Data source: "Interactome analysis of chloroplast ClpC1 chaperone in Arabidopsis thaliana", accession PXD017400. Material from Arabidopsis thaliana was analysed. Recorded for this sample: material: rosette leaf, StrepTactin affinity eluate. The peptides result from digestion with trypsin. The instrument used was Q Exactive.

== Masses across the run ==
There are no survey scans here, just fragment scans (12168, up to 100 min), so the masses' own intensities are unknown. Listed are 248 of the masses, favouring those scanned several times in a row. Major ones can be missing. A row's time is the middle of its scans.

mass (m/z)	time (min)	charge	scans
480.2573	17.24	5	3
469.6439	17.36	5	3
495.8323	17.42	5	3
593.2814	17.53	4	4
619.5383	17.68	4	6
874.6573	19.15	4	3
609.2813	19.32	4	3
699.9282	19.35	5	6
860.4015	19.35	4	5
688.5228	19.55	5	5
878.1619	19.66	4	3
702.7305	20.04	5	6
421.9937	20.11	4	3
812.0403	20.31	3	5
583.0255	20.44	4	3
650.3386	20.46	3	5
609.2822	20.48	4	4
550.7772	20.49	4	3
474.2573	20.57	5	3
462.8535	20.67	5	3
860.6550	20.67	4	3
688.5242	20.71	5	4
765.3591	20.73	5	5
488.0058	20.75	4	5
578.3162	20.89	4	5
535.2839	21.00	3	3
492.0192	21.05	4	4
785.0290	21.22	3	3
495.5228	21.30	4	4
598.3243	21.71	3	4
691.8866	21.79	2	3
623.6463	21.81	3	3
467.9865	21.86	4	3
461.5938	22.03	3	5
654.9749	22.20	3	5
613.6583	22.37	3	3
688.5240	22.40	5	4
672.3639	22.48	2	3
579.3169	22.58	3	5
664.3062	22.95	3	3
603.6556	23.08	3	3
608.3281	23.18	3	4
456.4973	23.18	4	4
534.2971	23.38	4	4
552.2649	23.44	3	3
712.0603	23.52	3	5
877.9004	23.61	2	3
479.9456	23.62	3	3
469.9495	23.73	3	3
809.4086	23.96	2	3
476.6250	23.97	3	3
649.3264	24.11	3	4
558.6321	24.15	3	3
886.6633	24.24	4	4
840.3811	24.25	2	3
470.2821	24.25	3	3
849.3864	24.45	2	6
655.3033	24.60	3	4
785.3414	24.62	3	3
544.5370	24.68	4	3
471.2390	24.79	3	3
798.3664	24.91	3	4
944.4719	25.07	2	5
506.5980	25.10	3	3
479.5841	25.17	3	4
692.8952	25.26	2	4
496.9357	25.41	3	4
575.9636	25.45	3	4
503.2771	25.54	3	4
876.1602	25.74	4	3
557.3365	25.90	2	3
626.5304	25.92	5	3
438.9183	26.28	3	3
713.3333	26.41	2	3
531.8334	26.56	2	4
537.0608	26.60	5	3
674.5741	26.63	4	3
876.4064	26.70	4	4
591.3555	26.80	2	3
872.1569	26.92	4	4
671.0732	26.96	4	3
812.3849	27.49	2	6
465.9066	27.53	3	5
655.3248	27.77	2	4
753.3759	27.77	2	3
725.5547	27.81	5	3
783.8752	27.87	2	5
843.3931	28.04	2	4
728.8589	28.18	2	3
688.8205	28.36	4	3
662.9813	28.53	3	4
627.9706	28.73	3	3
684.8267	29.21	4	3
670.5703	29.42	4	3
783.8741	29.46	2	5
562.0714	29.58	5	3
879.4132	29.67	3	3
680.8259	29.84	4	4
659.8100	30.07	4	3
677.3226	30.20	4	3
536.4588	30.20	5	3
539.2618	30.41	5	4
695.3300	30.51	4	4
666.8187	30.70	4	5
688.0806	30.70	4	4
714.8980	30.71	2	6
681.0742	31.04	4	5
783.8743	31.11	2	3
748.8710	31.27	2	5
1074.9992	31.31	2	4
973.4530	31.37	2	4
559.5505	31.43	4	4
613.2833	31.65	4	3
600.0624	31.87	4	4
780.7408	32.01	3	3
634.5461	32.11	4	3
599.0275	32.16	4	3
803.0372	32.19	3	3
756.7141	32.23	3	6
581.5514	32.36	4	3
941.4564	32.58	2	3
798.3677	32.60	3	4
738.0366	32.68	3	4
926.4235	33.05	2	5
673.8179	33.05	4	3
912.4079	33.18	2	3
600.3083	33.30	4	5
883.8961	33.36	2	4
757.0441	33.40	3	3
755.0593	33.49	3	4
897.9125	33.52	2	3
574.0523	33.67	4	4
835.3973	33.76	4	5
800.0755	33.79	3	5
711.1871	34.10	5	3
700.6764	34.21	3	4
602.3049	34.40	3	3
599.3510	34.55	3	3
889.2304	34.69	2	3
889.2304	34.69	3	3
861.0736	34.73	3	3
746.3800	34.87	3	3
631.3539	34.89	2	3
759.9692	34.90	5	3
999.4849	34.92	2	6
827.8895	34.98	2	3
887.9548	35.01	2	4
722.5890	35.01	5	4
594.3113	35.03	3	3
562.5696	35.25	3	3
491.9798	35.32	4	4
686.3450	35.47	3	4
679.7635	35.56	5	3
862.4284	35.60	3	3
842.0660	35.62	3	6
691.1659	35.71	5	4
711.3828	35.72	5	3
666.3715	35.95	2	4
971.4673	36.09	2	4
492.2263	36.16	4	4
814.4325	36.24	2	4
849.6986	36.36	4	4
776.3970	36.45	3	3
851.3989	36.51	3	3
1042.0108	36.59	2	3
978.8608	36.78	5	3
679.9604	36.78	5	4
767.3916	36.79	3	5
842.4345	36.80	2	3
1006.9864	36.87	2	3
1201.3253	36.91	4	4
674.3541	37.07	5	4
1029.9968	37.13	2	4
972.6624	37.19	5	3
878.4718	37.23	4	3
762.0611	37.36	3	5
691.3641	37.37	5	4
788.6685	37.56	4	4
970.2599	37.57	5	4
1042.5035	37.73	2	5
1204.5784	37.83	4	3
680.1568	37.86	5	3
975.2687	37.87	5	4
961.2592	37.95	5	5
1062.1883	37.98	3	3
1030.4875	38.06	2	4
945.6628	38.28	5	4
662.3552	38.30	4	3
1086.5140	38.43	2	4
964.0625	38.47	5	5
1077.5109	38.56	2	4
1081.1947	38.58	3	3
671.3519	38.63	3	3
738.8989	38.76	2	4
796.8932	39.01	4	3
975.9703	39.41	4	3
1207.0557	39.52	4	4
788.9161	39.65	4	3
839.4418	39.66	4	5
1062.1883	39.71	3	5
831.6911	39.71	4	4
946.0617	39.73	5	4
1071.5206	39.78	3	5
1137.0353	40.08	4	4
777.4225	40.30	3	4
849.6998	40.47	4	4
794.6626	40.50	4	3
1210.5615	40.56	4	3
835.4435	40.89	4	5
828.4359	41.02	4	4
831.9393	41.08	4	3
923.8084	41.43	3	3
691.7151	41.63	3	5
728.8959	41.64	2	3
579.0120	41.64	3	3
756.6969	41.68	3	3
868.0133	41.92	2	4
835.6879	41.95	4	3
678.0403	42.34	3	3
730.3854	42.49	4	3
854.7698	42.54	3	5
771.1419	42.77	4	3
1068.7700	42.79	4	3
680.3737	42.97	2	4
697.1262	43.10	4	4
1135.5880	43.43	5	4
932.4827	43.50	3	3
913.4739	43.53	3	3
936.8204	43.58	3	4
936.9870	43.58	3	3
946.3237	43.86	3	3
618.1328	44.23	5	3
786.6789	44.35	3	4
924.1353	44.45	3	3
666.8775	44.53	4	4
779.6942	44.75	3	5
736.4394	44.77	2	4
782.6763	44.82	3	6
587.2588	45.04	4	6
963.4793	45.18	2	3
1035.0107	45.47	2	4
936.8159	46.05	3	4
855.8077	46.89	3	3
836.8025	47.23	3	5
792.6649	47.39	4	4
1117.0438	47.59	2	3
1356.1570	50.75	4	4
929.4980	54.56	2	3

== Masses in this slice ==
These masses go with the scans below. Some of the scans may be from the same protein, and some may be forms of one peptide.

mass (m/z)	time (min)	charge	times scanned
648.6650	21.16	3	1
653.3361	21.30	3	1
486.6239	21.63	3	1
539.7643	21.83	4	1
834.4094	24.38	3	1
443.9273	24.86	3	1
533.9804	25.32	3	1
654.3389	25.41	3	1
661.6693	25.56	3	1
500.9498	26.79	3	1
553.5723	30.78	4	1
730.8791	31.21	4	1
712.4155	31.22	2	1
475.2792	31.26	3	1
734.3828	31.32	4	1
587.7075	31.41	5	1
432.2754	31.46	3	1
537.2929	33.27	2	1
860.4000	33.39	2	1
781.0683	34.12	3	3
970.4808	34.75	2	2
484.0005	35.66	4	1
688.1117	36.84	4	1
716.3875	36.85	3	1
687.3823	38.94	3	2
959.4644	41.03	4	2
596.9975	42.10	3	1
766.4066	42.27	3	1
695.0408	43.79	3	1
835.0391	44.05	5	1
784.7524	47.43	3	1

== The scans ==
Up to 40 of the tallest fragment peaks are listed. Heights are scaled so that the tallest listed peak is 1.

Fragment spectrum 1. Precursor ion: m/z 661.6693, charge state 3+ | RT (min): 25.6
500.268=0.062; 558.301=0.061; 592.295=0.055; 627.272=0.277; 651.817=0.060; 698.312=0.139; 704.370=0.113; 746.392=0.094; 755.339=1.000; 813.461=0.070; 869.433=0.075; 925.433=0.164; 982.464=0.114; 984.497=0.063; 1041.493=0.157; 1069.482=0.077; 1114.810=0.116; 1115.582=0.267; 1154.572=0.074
Top candidate: AKHYLSLTSGGLGAYSDSR
Conf.: near certain, 99%
Source protein: Glutamate--glyoxylate aminotransferase 1 (GGAT1, Q9LR30) (or a close relative)
Peak annotations:
500.268=0.062 b4+; 558.301=0.061 b11++; 592.295=0.055 ?; 627.272=0.277 y5+; 651.817=0.060 ?; 698.312=0.139 y6+; 704.370=0.113 ?; 746.392=0.094 ?; 755.339=1.000 y7+; 813.461=0.070 b7+; 869.433=0.075 ?; 925.433=0.164 y9+; 982.464=0.114 y10+; 984.497=0.063 b9-NH3+; 1041.493=0.157 ?; 1069.482=0.077 y11+; 1114.810=0.116 ?; 1115.582=0.267 b11+; 1154.572=0.074 ?

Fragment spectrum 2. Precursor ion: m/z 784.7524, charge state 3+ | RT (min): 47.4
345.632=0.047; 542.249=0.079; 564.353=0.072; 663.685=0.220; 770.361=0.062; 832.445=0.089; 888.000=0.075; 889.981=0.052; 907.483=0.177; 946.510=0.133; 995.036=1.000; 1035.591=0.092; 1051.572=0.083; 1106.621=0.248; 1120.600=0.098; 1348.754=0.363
Top candidate: SYLPDLTDVELAKEVDYLLR
Conf.: very likely, 90%
Source protein: Ribulose bisphosphate carboxylase small subunit 1B, chloroplastic (RBCS-1B, P10796)
Peak annotations:
345.632=0.047 ?; 542.249=0.079 PDLTD internal; 564.353=0.072 y4+; 663.685=0.220 ?; 770.361=0.062 ?; 832.445=0.089 y14++; 888.000=0.075 ?; 889.981=0.052 ?; 907.483=0.177 y7+; 946.510=0.133 y16++; 995.036=1.000 y17++; 1035.591=0.092 y8+; 1051.572=0.083 y18++; 1106.621=0.248 y9+; 1120.600=0.098 ?; 1348.754=0.363 y11+

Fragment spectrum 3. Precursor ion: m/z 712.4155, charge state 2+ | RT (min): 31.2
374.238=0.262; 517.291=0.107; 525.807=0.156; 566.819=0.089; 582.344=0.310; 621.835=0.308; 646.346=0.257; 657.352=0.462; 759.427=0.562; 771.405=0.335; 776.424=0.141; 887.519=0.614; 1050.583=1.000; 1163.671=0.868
Top candidate: FIIYKIEELQK
Conf.: near certain, 99%
Source protein: Actin-depolymerizing factor 3 (ADF3, Q9ZSK4)
Peak annotations:
374.238=0.262 b3+; 517.291=0.107 y4+; 525.807=0.156 ?; 566.819=0.089 b9-NH3++; 582.344=0.310 y9++; 621.835=0.308 ?; 646.346=0.257 y5+; 657.352=0.462 ?; 759.427=0.562 y6+; 771.405=0.335 ?; 776.424=0.141 ?; 887.519=0.614 y7+; 1050.583=1.000 y8+; 1163.671=0.868 y9+

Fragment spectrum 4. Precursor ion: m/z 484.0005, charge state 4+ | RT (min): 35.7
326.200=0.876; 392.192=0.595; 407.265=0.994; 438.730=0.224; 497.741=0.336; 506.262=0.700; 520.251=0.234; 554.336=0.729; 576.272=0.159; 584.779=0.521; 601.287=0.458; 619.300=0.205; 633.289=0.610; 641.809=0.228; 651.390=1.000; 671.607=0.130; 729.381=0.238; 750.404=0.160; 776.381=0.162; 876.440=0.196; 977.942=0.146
Top candidate: KEDLDKFYENPFFLK
Conf.: near certain, 99%
Source protein: mitogen-activated protein kinase kinase kinase (AT9943_LOCUS8293, A0A7G2ECS2)
Peak annotations:
326.200=0.876 y5++; 392.192=0.595 ?; 407.265=0.994 y3+; 438.730=0.224 b7++; 497.741=0.336 ?; 506.262=0.700 ?; 520.251=0.234 b8++; 554.336=0.729 y4+; 576.272=0.159 b9-NH3++; 584.779=0.521 b9++; 601.287=0.458 b5+; 619.300=0.205 ?; 633.289=0.610 b10-NH3++; 641.809=0.228 b10++; 651.390=1.000 y5+; 671.607=0.130 ?; 729.381=0.238 b6+; 750.404=0.160 ?; 776.381=0.162 ?; 876.440=0.196 b7+; 977.942=0.146 ?

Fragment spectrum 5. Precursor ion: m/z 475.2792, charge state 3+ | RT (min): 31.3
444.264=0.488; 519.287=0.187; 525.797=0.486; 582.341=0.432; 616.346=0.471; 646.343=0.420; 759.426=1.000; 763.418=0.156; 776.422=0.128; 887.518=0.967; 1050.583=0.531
Same neutral mass as scan 3, at another charge and at about the same time. Shared peaks include scan 3's y5+, y6+, y7+, y8+ and y9++.
Top candidate: FIIYKIEELQK
Conf.: near certain, 99%
Source protein: Actin-depolymerizing factor 3 (ADF3, Q9ZSK4)
Peak annotations:
444.264=0.488 y7++; 519.287=0.187 ?; 525.797=0.486 y8++; 582.341=0.432 y9++; 616.346=0.471 ?; 646.343=0.420 y5+; 759.426=1.000 y6+; 763.418=0.156 ?; 776.422=0.128 ?; 887.518=0.967 y7+; 1050.583=0.531 y8+

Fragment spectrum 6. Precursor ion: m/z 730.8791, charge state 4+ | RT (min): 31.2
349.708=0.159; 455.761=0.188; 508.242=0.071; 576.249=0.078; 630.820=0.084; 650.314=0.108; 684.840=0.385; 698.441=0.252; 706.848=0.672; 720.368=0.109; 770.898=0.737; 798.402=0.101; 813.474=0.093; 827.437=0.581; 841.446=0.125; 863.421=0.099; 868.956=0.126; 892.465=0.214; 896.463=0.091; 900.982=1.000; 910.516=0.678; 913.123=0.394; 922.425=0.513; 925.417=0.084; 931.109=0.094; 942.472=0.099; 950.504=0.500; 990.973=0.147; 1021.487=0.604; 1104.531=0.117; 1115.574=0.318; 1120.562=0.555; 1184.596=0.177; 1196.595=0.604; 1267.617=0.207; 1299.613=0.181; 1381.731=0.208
Top candidate: ALSEKYDDVVFLKLDC(+57.02)NPDNRPLAK
Conf.: near certain, 99%
Source protein: Thioredoxin F1, chloroplastic (At3g02730, Q9XFH8)
Peak annotations:
349.708=0.159 ?; 455.761=0.188 y8++; 508.242=0.071 SEKY internal; 576.249=0.078 ?; 630.820=0.084 ?; 650.314=0.108 y11++; 684.840=0.385 ?; 698.441=0.252 y6+; 706.848=0.672 y12++; 720.368=0.109 ?; 770.898=0.737 y13++; 798.402=0.101 ?; 813.474=0.093 y7+; 827.437=0.581 y14++; 841.446=0.125 ?; 863.421=0.099 ?; 868.956=0.126 b15++; 892.465=0.214 y15-NH3++; 896.463=0.091 ?; 900.982=1.000 y15++; 910.516=0.678 y8+; 913.123=0.394 ?; 922.425=0.513 b8+; 925.417=0.084 ?; 931.109=0.094 ?; 942.472=0.099 ?; 950.504=0.500 y16++; 990.973=0.147 ?; 1021.487=0.604 b9+; 1104.531=0.117 ?; 1115.574=0.318 ?; 1120.562=0.555 b10+; 1184.596=0.177 y10+; 1196.595=0.604 y20++; 1267.617=0.207 b11+; 1299.613=0.181 y11+; 1381.731=0.208 ?

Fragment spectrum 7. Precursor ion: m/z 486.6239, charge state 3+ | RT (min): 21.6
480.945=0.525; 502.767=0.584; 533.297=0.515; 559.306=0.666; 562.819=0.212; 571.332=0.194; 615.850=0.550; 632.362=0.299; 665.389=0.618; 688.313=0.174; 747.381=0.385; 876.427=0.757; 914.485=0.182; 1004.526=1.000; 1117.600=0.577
Top candidate: KVILKEDVTDLGK
Conf.: near certain, 99%
Source protein: Large ribosomal subunit protein bL9c (RPL9, P25864)
Peak annotations:
480.945=0.525 precursor-NH3+++; 502.767=0.584 y9++; 533.297=0.515 y5+; 559.306=0.666 y10++; 562.819=0.212 b10-NH3++; 571.332=0.194 b10++; 615.850=0.550 y11++; 632.362=0.299 y6+; 665.389=0.618 y12++; 688.313=0.174 ?; 747.381=0.385 y7+; 876.427=0.757 y8+; 914.485=0.182 ?; 1004.526=1.000 y9+; 1117.600=0.577 y10+

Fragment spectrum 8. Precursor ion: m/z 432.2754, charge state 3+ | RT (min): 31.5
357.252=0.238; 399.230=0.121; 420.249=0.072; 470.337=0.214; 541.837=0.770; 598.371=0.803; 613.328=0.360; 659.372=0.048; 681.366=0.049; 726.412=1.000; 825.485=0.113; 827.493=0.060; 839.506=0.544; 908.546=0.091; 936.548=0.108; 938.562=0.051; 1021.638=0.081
Top candidate: VLVRLEDLPIK
Conf.: near certain, 99%
Source protein: 10 kDa chaperonin 2, chloroplastic (CPN10-2, O80504)
Peak annotations:
357.252=0.238 y3+; 399.230=0.121 ?; 420.249=0.072 ?; 470.337=0.214 y4+; 541.837=0.770 y9++; 598.371=0.803 y10++; 613.328=0.360 ?; 659.372=0.048 ?; 681.366=0.049 ?; 726.412=1.000 ?; 825.485=0.113 b7+; 827.493=0.060 y7+; 839.506=0.544 ?; 908.546=0.091 ?; 936.548=0.108 ?; 938.562=0.051 b8+; 1021.638=0.081 ?

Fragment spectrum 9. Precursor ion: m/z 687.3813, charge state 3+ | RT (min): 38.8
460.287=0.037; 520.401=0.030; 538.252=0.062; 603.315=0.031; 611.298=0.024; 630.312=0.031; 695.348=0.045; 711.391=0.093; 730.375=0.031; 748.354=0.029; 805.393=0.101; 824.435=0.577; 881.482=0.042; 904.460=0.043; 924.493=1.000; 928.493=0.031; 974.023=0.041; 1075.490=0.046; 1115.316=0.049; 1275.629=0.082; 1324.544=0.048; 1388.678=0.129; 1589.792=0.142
Top candidate: LVSLPEIRETGEYIAELK
Conf.: toss-up, 60%
Source protein: Large ribosomal subunit protein bL9c (RPL9, P25864), if the peptide is right
Peak annotations:
460.287=0.037 ?; 520.401=0.030 ?; 538.252=0.062 ?; 603.315=0.031 ?; 611.298=0.024 ?; 630.312=0.031 ?; 695.348=0.045 ?; 711.391=0.093 y12++; 730.375=0.031 ?; 748.354=0.029 ?; 805.393=0.101 ?; 824.435=0.577 y14++; 881.482=0.042 ?; 904.460=0.043 y8-H2O+; 924.493=1.000 y16++; 928.493=0.031 ?; 974.023=0.041 y17++; 1075.490=0.046 ?; 1115.316=0.049 ?; 1275.629=0.082 ?; 1324.544=0.048 ?; 1388.678=0.129 ?; 1589.792=0.142 ?

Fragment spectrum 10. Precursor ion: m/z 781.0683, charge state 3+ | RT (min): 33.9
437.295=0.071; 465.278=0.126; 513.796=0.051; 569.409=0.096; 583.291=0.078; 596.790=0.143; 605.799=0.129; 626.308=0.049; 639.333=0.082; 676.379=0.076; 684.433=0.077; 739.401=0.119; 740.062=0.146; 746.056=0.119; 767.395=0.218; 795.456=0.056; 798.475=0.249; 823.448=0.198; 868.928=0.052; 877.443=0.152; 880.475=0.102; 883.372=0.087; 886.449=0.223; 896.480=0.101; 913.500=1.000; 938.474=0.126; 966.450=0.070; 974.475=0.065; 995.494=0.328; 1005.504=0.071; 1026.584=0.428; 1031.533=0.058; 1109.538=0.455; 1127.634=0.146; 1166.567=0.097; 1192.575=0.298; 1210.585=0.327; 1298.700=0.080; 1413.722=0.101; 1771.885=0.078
Top candidate: no reliable match

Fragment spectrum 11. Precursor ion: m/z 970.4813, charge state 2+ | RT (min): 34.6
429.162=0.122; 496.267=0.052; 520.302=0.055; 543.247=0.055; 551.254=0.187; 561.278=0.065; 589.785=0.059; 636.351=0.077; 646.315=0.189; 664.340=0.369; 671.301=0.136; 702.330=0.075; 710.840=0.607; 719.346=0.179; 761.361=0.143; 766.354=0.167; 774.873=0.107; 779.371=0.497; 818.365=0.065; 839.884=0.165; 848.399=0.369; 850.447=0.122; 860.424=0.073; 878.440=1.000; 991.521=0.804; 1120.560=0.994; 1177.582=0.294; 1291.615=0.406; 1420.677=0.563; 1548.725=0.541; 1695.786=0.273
Top candidate: no reliable match

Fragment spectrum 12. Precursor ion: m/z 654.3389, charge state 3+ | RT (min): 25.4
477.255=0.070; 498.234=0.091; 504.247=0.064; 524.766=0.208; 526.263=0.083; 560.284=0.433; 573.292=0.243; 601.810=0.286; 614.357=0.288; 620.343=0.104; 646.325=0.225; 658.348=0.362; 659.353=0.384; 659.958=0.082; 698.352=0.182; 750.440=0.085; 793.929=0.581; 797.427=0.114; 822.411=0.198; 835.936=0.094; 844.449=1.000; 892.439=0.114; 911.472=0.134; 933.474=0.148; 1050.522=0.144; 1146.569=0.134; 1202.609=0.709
Top candidate: SWTGTIIGPHNVTVHEGR
Conf.: near certain, 99%
Source protein: hypothetical protein (At3g52560, A0A178VKZ7)
Peak annotations:
477.255=0.070 ?; 498.234=0.091 y4+; 504.247=0.064 ?; 524.766=0.208 y9++; 526.263=0.083 ?; 560.284=0.433 ?; 573.292=0.243 y10++; 601.810=0.286 y11++; 614.357=0.288 ?; 620.343=0.104 ?; 646.325=0.225 b6+; 658.348=0.362 y12++; 659.353=0.384 ?; 659.958=0.082 ?; 698.352=0.182 y6+; 750.440=0.085 ?; 793.929=0.581 y15++; 797.427=0.114 y7+; 822.411=0.198 ?; 835.936=0.094 y16-NH3++; 844.449=1.000 y16++; 892.439=0.114 ?; 911.472=0.134 y8+; 933.474=0.148 ?; 1050.522=0.144 b10+; 1146.569=0.134 b11-H2O+; 1202.609=0.709 y11+

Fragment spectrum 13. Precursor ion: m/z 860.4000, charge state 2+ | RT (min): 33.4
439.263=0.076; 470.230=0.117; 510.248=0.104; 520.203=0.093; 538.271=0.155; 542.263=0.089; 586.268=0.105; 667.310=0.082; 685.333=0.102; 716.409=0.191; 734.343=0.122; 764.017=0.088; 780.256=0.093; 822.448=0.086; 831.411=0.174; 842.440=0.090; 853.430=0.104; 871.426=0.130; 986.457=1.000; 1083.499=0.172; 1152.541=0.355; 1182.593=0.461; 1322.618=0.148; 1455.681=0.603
Top candidate: SEALHFSVDPVGTDVM(+15.99)
Conf.: very likely, 90%
Source protein: mitogen-activated protein kinase kinase kinase (AT9943_LOCUS8293, A0A7G2ECS2)
Peak annotations:
439.263=0.076 ?; 470.230=0.117 PVGTD internal; 510.248=0.104 ?; 520.203=0.093 y5-H2O+; 538.271=0.155 b5+; 542.263=0.089 b10++; 586.268=0.105 ?; 667.310=0.082 b6-H2O+; 685.333=0.102 b6+; 716.409=0.191 ?; 734.343=0.122 y7+; 764.017=0.088 ?; 780.256=0.093 ?; 822.448=0.086 ?; 831.411=0.174 ?; 842.440=0.090 ?; 853.430=0.104 b8-H2O+; 871.426=0.130 b8+; 986.457=1.000 b9+; 1083.499=0.172 b10+; 1152.541=0.355 ?; 1182.593=0.461 b11+; 1322.618=0.148 b13-H2O+; 1455.681=0.603 b14+

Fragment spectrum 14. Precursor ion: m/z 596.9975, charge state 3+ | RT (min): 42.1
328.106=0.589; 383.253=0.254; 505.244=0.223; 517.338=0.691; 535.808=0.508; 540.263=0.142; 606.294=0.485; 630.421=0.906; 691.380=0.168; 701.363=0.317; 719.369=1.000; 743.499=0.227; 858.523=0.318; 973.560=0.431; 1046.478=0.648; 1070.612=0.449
Top candidate: GGFKDTLPDDLLASVLK
Conf.: near certain, 99%
Source protein: 3-ketoacyl-CoA thiolase 5, peroxisomal (KAT5, Q570C8)
Peak annotations:
328.106=0.589 ?; 383.253=0.254 ?; 505.244=0.223 b5+; 517.338=0.691 y5+; 535.808=0.508 y10++; 540.263=0.142 ?; 606.294=0.485 b6+; 630.421=0.906 y6+; 691.380=0.168 y13-H2O++; 701.363=0.317 b7-H2O+; 719.369=1.000 b7+; 743.499=0.227 y7+; 858.523=0.318 y8+; 973.560=0.431 y9+; 1046.478=0.648 b10+; 1070.612=0.449 y10+

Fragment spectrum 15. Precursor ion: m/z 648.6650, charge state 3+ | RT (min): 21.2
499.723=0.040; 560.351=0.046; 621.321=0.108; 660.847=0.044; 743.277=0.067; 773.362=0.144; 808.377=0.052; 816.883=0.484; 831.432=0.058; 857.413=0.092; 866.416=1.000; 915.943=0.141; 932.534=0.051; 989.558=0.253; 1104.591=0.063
Top candidate: IVVSSC(+57.02)GHDGPFGATGVKR
Conf.: near certain, 99%
Source protein: Thiamine thiazole synthase, chloroplastic (THI1, Q38814)
Peak annotations:
499.723=0.040 ?; 560.351=0.046 y5+; 621.321=0.108 y12++; 660.847=0.044 ?; 743.277=0.067 ?; 773.362=0.144 y15++; 808.377=0.052 y16-NH3++; 816.883=0.484 y16++; 831.432=0.058 ?; 857.413=0.092 y17-H2O++; 866.416=1.000 y17++; 915.943=0.141 y18++; 932.534=0.051 y9+; 989.558=0.253 y10+; 1104.591=0.063 y11+

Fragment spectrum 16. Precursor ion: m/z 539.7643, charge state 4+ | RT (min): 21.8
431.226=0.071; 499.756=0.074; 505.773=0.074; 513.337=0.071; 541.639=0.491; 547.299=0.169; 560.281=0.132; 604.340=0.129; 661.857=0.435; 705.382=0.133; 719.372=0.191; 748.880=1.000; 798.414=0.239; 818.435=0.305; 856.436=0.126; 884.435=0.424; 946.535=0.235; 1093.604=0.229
Top candidate: VDSSGDVC(+71.04)GATFKVDAETKR
Conf.: toss-up, 40%
Source protein: DUF3700 domain-containing protein (At5g43830, A0A178U6D3), if the peptide is right
Peak annotations:
431.226=0.071 ?; 499.756=0.074 ?; 505.773=0.074 ?; 513.337=0.071 ?; 541.639=0.491 ?; 547.299=0.169 y9++; 560.281=0.132 ?; 604.340=0.129 y5+; 661.857=0.435 y12++; 705.382=0.133 ?; 719.372=0.191 y6+; 748.880=1.000 y13++; 798.414=0.239 y14++; 818.435=0.305 y7+; 856.436=0.126 ?; 884.435=0.424 y16++; 946.535=0.235 y8+; 1093.604=0.229 y9+

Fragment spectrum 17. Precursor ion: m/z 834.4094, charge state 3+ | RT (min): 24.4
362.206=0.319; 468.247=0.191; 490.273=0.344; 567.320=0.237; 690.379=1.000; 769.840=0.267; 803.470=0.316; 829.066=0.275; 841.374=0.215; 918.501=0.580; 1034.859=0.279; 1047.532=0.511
Top candidate: (-17.03)-QKLDVNKETGDNEEDISIQSQK
Conf.: very likely, 90%
Source protein: Emb1703 (AXX17_At3g56080, A0A178VIL5)
Peak annotations:
362.206=0.319 y3+; 468.247=0.191 b4+; 490.273=0.344 y4+; 567.320=0.237 b5+; 690.379=1.000 y6+; 769.840=0.267 ?; 803.470=0.316 y7+; 829.066=0.275 ?; 841.374=0.215 b15-NH3++; 918.501=0.580 y8+; 1034.859=0.279 ?; 1047.532=0.511 y9+

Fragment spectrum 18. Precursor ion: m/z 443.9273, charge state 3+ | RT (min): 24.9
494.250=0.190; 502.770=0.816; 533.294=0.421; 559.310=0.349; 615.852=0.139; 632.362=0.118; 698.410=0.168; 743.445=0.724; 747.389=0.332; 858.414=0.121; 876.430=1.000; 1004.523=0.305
Against scan 7, the neutral mass is about 128.09 Da lighter. Recurring here: that scan's y5+, y6+, y7+, y8+, y9+, y9++, y10++ and y11++.
Top candidate: VILKEDVTDLGK
Conf.: near certain, 99%
Source protein: Large ribosomal subunit protein bL9c (RPL9, P25864)
Peak annotations:
494.250=0.190 y9-NH3++; 502.770=0.816 y9++; 533.294=0.421 y5+; 559.310=0.349 y10++; 615.852=0.139 y11++; 632.362=0.118 y6+; 698.410=0.168 b6+; 743.445=0.724 ?; 747.389=0.332 y7+; 858.414=0.121 y8-H2O+; 876.430=1.000 y8+; 1004.523=0.305 y9+

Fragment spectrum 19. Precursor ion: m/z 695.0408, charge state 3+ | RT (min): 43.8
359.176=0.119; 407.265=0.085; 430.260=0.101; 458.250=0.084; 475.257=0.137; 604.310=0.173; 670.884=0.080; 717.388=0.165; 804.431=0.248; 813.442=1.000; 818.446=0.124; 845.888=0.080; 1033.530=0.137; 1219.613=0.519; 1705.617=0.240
Top candidate: AMVGVPPLVWSQTLEAAASR
Conf.: very likely, 90%
Source protein: hypothetical protein (At5g66590, A0A5S9YHU9)
Peak annotations:
359.176=0.119 b4+; 407.265=0.085 VPPL internal; 430.260=0.101 ?; 458.250=0.084 b5+; 475.257=0.137 y5+; 604.310=0.173 y6+; 670.884=0.080 ?; 717.388=0.165 y7+; 804.431=0.248 y15-H2O++; 813.442=1.000 y15++; 818.446=0.124 y8+; 845.888=0.080 ?; 1033.530=0.137 y10+; 1219.613=0.519 y11+; 1705.617=0.240 ?

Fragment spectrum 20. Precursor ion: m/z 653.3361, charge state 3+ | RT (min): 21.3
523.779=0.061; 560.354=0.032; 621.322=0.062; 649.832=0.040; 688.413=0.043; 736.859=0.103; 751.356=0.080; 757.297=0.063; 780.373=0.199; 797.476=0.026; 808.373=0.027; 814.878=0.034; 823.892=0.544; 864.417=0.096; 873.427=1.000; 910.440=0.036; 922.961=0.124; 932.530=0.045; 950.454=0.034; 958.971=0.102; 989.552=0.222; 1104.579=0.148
Relative to scan 15, this peptide measures about 14.01 Da heavier. Shared peaks include that scan's y5+, y9+, y10+, y11+ and y12++. Moved by the same mass, divided by the ion's charge: scan 15's y15++ to 780.37, y16++ to 823.89, y17++ to 873.43, y18++ to 922.96.
Top candidate: IVVSSC(+71.04)GHDGPFGATGVKR
Conf.: very likely, 90%
Source protein: Thiamine thiazole synthase, chloroplastic (THI1, Q38814)
Peak annotations:
523.779=0.061 ?; 560.354=0.032 y5+; 621.322=0.062 y12++; 649.832=0.040 y13++; 688.413=0.043 y7+; 736.859=0.103 y14++; 751.356=0.080 ?; 757.297=0.063 ?; 780.373=0.199 y15++; 797.476=0.026 ?; 808.373=0.027 ?; 814.878=0.034 y16-H2O++; 823.892=0.544 y16++; 864.417=0.096 y17-H2O++; 873.427=1.000 y17++; 910.440=0.036 ?; 922.961=0.124 y18++; 932.530=0.045 y9+; 950.454=0.034 ?; 958.971=0.102 ?; 989.552=0.222 y10+; 1104.579=0.148 y11+

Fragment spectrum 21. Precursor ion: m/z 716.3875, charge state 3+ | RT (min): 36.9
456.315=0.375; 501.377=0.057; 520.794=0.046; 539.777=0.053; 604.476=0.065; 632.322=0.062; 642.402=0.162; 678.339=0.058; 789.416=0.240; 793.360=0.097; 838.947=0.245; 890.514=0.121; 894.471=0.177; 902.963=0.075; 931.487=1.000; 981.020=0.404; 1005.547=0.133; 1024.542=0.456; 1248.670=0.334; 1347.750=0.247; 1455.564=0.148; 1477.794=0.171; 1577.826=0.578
Top candidate: VSVGQVTEVDKDTFWPIVK
Conf.: near certain, 99%
Source protein: Thioredoxin F1, chloroplastic (At3g02730, Q9XFH8)
Peak annotations:
456.315=0.375 y4+; 501.377=0.057 ?; 520.794=0.046 ?; 539.777=0.053 ?; 604.476=0.065 ?; 632.322=0.062 ?; 642.402=0.162 y5+; 678.339=0.058 ?; 789.416=0.240 y13++; 793.360=0.097 ?; 838.947=0.245 y14++; 890.514=0.121 y7+; 894.471=0.177 y15-NH3++; 902.963=0.075 y15++; 931.487=1.000 y16++; 981.020=0.404 y17++; 1005.547=0.133 y8+; 1024.542=0.456 y18++; 1248.670=0.334 y10+; 1347.750=0.247 y11+; 1455.564=0.148 ?; 1477.794=0.171 ?; 1577.826=0.578 y13+

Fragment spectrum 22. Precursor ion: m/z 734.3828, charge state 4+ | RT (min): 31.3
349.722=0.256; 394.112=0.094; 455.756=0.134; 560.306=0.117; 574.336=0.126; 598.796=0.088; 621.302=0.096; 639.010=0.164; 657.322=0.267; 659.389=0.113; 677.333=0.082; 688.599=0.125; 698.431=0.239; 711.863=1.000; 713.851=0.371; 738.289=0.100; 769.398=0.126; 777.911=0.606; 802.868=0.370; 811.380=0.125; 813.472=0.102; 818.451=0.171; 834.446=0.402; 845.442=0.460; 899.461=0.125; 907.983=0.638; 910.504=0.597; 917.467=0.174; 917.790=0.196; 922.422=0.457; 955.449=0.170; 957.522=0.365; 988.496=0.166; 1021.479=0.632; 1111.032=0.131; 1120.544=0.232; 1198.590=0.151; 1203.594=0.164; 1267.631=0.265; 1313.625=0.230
Compared with scan 6, this peptide measures about 14.01 Da heavier. Recurring here: that scan's b8+, b9+, b10+, b11+, y6+, y7+, y8+ and y8++. Shifted by that mass, divided by the ion's charge: scan 6's y10+ to 1198.59, y11+ to 1313.63, y11++ to 657.32, y12++ to 713.85, y13++ to 777.91.
Top candidate: ALSEKYDDVVFLKLDC(+71.04)NPDNRPLAK
Conf.: likely, 75%
Source protein: Thioredoxin F1, chloroplastic (At3g02730, Q9XFH8), if the peptide is right
Peak annotations:
349.722=0.256 y6++; 394.112=0.094 ?; 455.756=0.134 y8++; 560.306=0.117 ?; 574.336=0.126 ?; 598.796=0.088 ?; 621.302=0.096 ?; 639.010=0.164 ?; 657.322=0.267 y11++; 659.389=0.113 ?; 677.333=0.082 ?; 688.599=0.125 ?; 698.431=0.239 y6+; 711.863=1.000 ?; 713.851=0.371 y12++; 738.289=0.100 ?; 769.398=0.126 y13-NH3++; 777.911=0.606 y13++; 802.868=0.370 ?; 811.380=0.125 ?; 813.472=0.102 y7+; 818.451=0.171 ?; 834.446=0.402 y14++; 845.442=0.460 y21+++; 899.461=0.125 y15-NH3++; 907.983=0.638 y15++; 910.504=0.597 y8+; 917.467=0.174 y23+++; 917.790=0.196 ?; 922.422=0.457 b8+; 955.449=0.170 ?; 957.522=0.365 y16++; 988.496=0.166 ?; 1021.479=0.632 b9+; 1111.032=0.131 ?; 1120.544=0.232 b10+; 1198.590=0.151 y10+; 1203.594=0.164 y20++; 1267.631=0.265 b11+; 1313.625=0.230 y11+

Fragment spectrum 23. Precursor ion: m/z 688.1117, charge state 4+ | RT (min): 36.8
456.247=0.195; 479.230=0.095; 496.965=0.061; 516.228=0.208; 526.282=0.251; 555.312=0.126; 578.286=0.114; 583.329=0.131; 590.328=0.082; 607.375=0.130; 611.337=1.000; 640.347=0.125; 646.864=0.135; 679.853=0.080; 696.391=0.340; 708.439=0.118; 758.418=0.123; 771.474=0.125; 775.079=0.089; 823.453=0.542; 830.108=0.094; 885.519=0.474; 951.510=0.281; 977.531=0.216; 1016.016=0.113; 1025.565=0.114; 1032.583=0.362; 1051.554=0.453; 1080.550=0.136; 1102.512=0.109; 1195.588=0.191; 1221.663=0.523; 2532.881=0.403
Top candidate: KPAHLFLDEIGVAYDEQDTYVVVK
Conf.: very likely, 90%
Source protein: Thiamine thiazole synthase, chloroplastic (THI1, Q38814)
Peak annotations:
456.247=0.195 ?; 479.230=0.095 ?; 496.965=0.061 ?; 516.228=0.208 ?; 526.282=0.251 b9++; 555.312=0.126 ?; 578.286=0.114 ?; 583.329=0.131 ?; 590.328=0.082 ?; 607.375=0.130 y5+; 611.337=1.000 b11++; 640.347=0.125 ?; 646.864=0.135 ?; 679.853=0.080 ?; 696.391=0.340 b13++; 708.439=0.118 y6+; 758.418=0.123 ?; 771.474=0.125 ?; 775.079=0.089 ?; 823.453=0.542 y7+; 830.108=0.094 ?; 885.519=0.474 ?; 951.510=0.281 y8+; 977.531=0.216 ?; 1016.016=0.113 ?; 1025.565=0.114 ?; 1032.583=0.362 ?; 1051.554=0.453 b9+; 1080.550=0.136 y9+; 1102.512=0.109 ?; 1195.588=0.191 y10+; 1221.663=0.523 b11+; 2532.881=0.403 ?

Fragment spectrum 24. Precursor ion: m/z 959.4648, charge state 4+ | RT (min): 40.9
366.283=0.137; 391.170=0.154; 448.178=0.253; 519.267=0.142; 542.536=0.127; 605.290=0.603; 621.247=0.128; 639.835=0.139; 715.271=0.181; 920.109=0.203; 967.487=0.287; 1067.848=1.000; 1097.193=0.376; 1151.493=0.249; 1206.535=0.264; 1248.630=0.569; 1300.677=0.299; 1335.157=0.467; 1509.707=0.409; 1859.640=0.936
Top candidate: none found

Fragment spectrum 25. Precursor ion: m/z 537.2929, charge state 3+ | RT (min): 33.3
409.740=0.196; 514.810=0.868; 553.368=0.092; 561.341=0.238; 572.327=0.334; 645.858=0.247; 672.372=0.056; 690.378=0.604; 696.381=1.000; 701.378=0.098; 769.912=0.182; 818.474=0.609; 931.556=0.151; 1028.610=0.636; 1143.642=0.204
Top candidate: AFTFDPIKESIVSR
Conf.: near certain, 99%
Source protein: Thiamine thiazole synthase, chloroplastic (THI1, Q38814)
Peak annotations:
409.740=0.196 y7++; 514.810=0.868 y9++; 553.368=0.092 ?; 561.341=0.238 y5+; 572.327=0.334 y10++; 645.858=0.247 y11++; 672.372=0.056 y6-H2O+; 690.378=0.604 y6+; 696.381=1.000 y12++; 701.378=0.098 ?; 769.912=0.182 y13++; 818.474=0.609 y7+; 931.556=0.151 y8+; 1028.610=0.636 y9+; 1143.642=0.204 y10+

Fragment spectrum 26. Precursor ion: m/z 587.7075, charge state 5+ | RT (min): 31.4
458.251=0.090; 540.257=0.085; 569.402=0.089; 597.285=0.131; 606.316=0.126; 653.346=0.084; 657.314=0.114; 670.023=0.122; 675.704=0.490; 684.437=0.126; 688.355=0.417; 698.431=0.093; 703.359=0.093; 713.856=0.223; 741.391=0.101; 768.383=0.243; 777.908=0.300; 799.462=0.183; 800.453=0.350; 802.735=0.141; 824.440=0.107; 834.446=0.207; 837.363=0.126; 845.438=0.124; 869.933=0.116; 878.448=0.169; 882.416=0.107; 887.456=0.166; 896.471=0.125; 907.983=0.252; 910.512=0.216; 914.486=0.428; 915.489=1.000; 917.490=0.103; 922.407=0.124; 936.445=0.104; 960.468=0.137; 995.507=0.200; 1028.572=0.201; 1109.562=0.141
Top candidate: ALSEKYDDVVFLKLDC(+71.04)NPDNRPLAK
Conf.: toss-up, 40%
Source protein: Thioredoxin F1, chloroplastic (At3g02730, Q9XFH8), if the peptide is right
Peak annotations:
458.251=0.090 ?; 540.257=0.085 ?; 569.402=0.089 ?; 597.285=0.131 ?; 606.316=0.126 ?; 653.346=0.084 ?; 657.314=0.114 y11++; 670.023=0.122 ?; 675.704=0.490 ?; 684.437=0.126 ?; 688.355=0.417 ?; 698.431=0.093 y6+; 703.359=0.093 ?; 713.856=0.223 y12++; 741.391=0.101 ?; 768.383=0.243 ?; 777.908=0.300 y13++; 799.462=0.183 ?; 800.453=0.350 ?; 802.735=0.141 y20+++; 824.440=0.107 ?; 834.446=0.207 y14++; 837.363=0.126 ?; 845.438=0.124 y21+++; 869.933=0.116 ?; 878.448=0.169 ?; 882.416=0.107 ?; 887.456=0.166 ?; 896.471=0.125 ?; 907.983=0.252 y15++; 910.512=0.216 y8+; 914.486=0.428 ?; 915.489=1.000 ?; 917.490=0.103 ?; 922.407=0.124 b8+; 936.445=0.104 ?; 960.468=0.137 ?; 995.507=0.200 ?; 1028.572=0.201 ?; 1109.562=0.141 ?

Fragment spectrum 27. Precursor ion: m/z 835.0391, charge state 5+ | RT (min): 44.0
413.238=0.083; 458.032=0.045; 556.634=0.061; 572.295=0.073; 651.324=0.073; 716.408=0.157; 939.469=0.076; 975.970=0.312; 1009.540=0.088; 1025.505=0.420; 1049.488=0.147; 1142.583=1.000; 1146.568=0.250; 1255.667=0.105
Top candidate: KPDFDAFIDPQKQYADAVIEVLPTTLIPDDNEGKVLR
Conf.: toss-up, 60%
Source protein: Phosphoribulokinase, chloroplastic (At1g32060, P25697), if the peptide is right
Peak annotations:
413.238=0.083 AVIE internal; 458.032=0.045 ?; 556.634=0.061 y15+++; 572.295=0.073 ?; 651.324=0.073 ?; 716.408=0.157 ?; 939.469=0.076 ?; 975.970=0.312 b17++; 1009.540=0.088 ?; 1025.505=0.420 b18++; 1049.488=0.147 b9+; 1142.583=1.000 y10+; 1146.568=0.250 b10+; 1255.667=0.105 y11+

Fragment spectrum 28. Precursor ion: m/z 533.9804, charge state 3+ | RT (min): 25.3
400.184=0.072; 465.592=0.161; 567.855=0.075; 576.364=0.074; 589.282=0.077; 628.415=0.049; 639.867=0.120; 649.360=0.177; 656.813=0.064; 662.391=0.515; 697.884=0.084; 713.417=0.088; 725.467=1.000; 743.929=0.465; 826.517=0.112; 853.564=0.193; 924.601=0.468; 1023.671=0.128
Top candidate: IYGDQVAKPGAIIVR
Conf.: near certain, 99%
Source protein: Large ribosomal subunit protein bL27c (RPL27, Q9FLN4)
Peak annotations:
400.184=0.072 GDQV internal; 465.592=0.161 ?; 567.855=0.075 y11-NH3++; 576.364=0.074 y11++; 589.282=0.077 ?; 628.415=0.049 y6+; 639.867=0.120 ?; 649.360=0.177 ?; 656.813=0.064 ?; 662.391=0.515 y13++; 697.884=0.084 ?; 713.417=0.088 b14++; 725.467=1.000 y7+; 743.929=0.465 y14++; 826.517=0.112 ?; 853.564=0.193 y8+; 924.601=0.468 y9+; 1023.671=0.128 y10+

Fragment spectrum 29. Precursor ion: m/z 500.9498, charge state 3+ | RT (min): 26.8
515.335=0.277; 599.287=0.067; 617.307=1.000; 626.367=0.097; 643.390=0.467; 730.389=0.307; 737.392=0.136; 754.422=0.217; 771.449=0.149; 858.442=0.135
Top candidate: RPFTDLQQVQLR
Conf.: very likely, 90%
Source protein: Protein SWOLLEN 1 (SWO1, F4JP43)
Peak annotations:
515.335=0.277 y4+; 599.287=0.067 b5-H2O+; 617.307=1.000 b5+; 626.367=0.097 y5-NH3+; 643.390=0.467 y5+; 730.389=0.307 b6+; 737.392=0.136 ?; 754.422=0.217 y6-NH3+; 771.449=0.149 y6+; 858.442=0.135 b7+

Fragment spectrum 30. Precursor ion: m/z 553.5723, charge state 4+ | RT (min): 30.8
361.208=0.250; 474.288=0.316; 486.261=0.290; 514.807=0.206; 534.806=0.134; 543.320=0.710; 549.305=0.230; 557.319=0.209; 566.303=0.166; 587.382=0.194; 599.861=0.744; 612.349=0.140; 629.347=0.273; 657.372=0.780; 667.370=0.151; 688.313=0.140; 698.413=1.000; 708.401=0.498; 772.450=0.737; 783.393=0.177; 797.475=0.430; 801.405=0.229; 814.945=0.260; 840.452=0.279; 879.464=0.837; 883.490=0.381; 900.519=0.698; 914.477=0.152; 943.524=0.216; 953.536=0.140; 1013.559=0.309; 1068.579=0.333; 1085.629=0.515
Top candidate: VILKEDVTDLGKQGQLLDVK
Conf.: near certain, 99%
Source protein: Large ribosomal subunit protein bL9c (RPL9, P25864)
Peak annotations:
361.208=0.250 y3+; 474.288=0.316 y4+; 486.261=0.290 ?; 514.807=0.206 y9++; 534.806=0.134 y10-NH3++; 543.320=0.710 y10++; 549.305=0.230 precursor-NH3++++; 557.319=0.209 ?; 566.303=0.166 ?; 587.382=0.194 y5+; 599.861=0.744 y11++; 612.349=0.140 ?; 629.347=0.273 y17+++; 657.372=0.780 y12++; 667.370=0.151 ?; 688.313=0.140 ?; 698.413=1.000 b6+; 708.401=0.498 ?; 772.450=0.737 y7+; 783.393=0.177 ?; 797.475=0.430 b7+; 801.405=0.229 ?; 814.945=0.260 y15++; 840.452=0.279 ?; 879.464=0.837 y16++; 883.490=0.381 y8-NH3+; 900.519=0.698 y8+; 914.477=0.152 ?; 943.524=0.216 y17++; 953.536=0.140 ?; 1013.559=0.309 b9+; 1068.579=0.333 ?; 1085.629=0.515 y10+

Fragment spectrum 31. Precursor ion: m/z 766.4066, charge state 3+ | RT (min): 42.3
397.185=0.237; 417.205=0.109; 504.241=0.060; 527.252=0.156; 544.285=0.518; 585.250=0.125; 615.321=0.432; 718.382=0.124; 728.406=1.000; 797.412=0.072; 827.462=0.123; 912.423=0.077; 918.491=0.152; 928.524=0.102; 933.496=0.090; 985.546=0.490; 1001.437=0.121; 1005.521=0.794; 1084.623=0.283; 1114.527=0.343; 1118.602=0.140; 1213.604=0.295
Top candidate: TSLDPSEVGDIVVGTVIAPGSQR
Conf.: very likely, 90%
Source protein: 3-ketoacyl-CoA thiolase 5, peroxisomal (KAT5, Q570C8)
Peak annotations:
397.185=0.237 ?; 417.205=0.109 b4+; 504.241=0.060 ?; 527.252=0.156 y5-NH3+; 544.285=0.518 y5+; 585.250=0.125 PSEVGD internal; 615.321=0.432 y6+; 718.382=0.124 ?; 728.406=1.000 y7+; 797.412=0.072 ?; 827.462=0.123 y8+; 912.423=0.077 ?; 918.491=0.152 ?; 928.524=0.102 y9+; 933.496=0.090 ?; 985.546=0.490 y10+; 1001.437=0.121 b10+; 1005.521=0.794 ?; 1084.623=0.283 y11+; 1114.527=0.343 b11+; 1118.602=0.140 ?; 1213.604=0.295 b12+

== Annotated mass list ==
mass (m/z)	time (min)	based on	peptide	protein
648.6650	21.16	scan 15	IVVSSC(+57.02)GHDGPFGATGVKR	THI1
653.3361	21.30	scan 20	IVVSSC(+71.04)GHDGPFGATGVKR	THI1
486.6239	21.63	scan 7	KVILKEDVTDLGK	RPL9
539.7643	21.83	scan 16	VDSSGDVC(+71.04)GATFKVDAETKR (only a guess)	DUF3700 domain-containing protein (A0A178U6D3), if the peptide is right
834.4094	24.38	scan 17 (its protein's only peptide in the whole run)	(-17.03)-QKLDVNKETGDNEEDISIQSQK	Emb1703 (A0A178VIL5) (rests on one peptide)
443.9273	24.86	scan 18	VILKEDVTDLGK	RPL9
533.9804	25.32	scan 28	IYGDQVAKPGAIIVR	RPL27
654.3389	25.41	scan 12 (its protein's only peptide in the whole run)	SWTGTIIGPHNVTVHEGR	hypothetical protein (A0A178VKZ7) (rests on one peptide)
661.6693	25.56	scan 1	AKHYLSLTSGGLGAYSDSR	GGAT1 (or a close relative)
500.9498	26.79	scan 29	RPFTDLQQVQLR	SWO1
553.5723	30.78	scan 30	VILKEDVTDLGKQGQLLDVK	RPL9
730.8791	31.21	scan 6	ALSEKYDDVVFLKLDC(+57.02)NPDNRPLAK	At3g02730
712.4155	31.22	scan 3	FIIYKIEELQK	ADF3
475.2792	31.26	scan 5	FIIYKIEELQK	ADF3
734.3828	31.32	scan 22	ALSEKYDDVVFLKLDC(+71.04)NPDNRPLAK (uncertain)	At3g02730, if the peptide is right
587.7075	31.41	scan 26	ALSEKYDDVVFLKLDC(+71.04)NPDNRPLAK (only a guess)	At3g02730, if the peptide is right
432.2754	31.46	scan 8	VLVRLEDLPIK	CPN10-2
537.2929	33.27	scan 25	AFTFDPIKESIVSR	THI1
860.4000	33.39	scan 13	SEALHFSVDPVGTDVM(+15.99)	mitogen-activated protein kinase kinase kinase (A0A7G2ECS2)
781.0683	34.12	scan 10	unlabelled	-
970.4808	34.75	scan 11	unlabelled	-
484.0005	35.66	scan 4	KEDLDKFYENPFFLK	mitogen-activated protein kinase kinase kinase (A0A7G2ECS2)
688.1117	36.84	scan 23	KPAHLFLDEIGVAYDEQDTYVVVK	THI1
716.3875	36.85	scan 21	VSVGQVTEVDKDTFWPIVK	At3g02730
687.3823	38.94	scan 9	LVSLPEIRETGEYIAELK (uncertain)	RPL9, if the peptide is right
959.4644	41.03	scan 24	unlabelled	-
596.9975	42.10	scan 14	GGFKDTLPDDLLASVLK	KAT5
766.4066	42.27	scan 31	TSLDPSEVGDIVVGTVIAPGSQR	KAT5
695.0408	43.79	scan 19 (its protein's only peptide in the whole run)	AMVGVPPLVWSQTLEAAASR	hypothetical protein (A0A5S9YHU9) (rests on one peptide)
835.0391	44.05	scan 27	KPDFDAFIDPQKQYADAVIEVLPTTLIPDDNEGKVLR (uncertain)	At1g32060, if the peptide is right
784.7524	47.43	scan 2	SYLPDLTDVELAKEVDYLLR	RBCS-1B

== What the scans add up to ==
- Scans 4 and 13: 2 peptides of mitogen-activated protein kinase kinase kinase (AT9943_LOCUS8293, A0A7G2ECS2). These scans cover residues 475-489 and 618-633 of its 633 residues.
- Scans 6 and 21: 2 peptides of Thioredoxin F1, chloroplastic (At3g02730, Q9XFH8). These scans cover residues 65-83 and 111-135 of its 178 residues. Scans 22 and 26 may belong here too.
- Scans 7, 18 and 30: 3 peptides of Large ribosomal subunit protein bL9c (RPL9, P25864). These scans cover residues 51-71 of its 197 residues. Scan 9 may belong here too.
- Scans 14 and 31: 2 peptides of 3-ketoacyl-CoA thiolase 5, peroxisomal (KAT5, Q570C8). These scans cover residues 67-83 and 89-111 of its 457 residues.
- Scans 15, 20, 23 and 25: 3 peptides of Thiamine thiazole synthase, chloroplastic (THI1, Q38814). These scans cover residues 55-68, 137-160 and 226-244 of its 349 residues.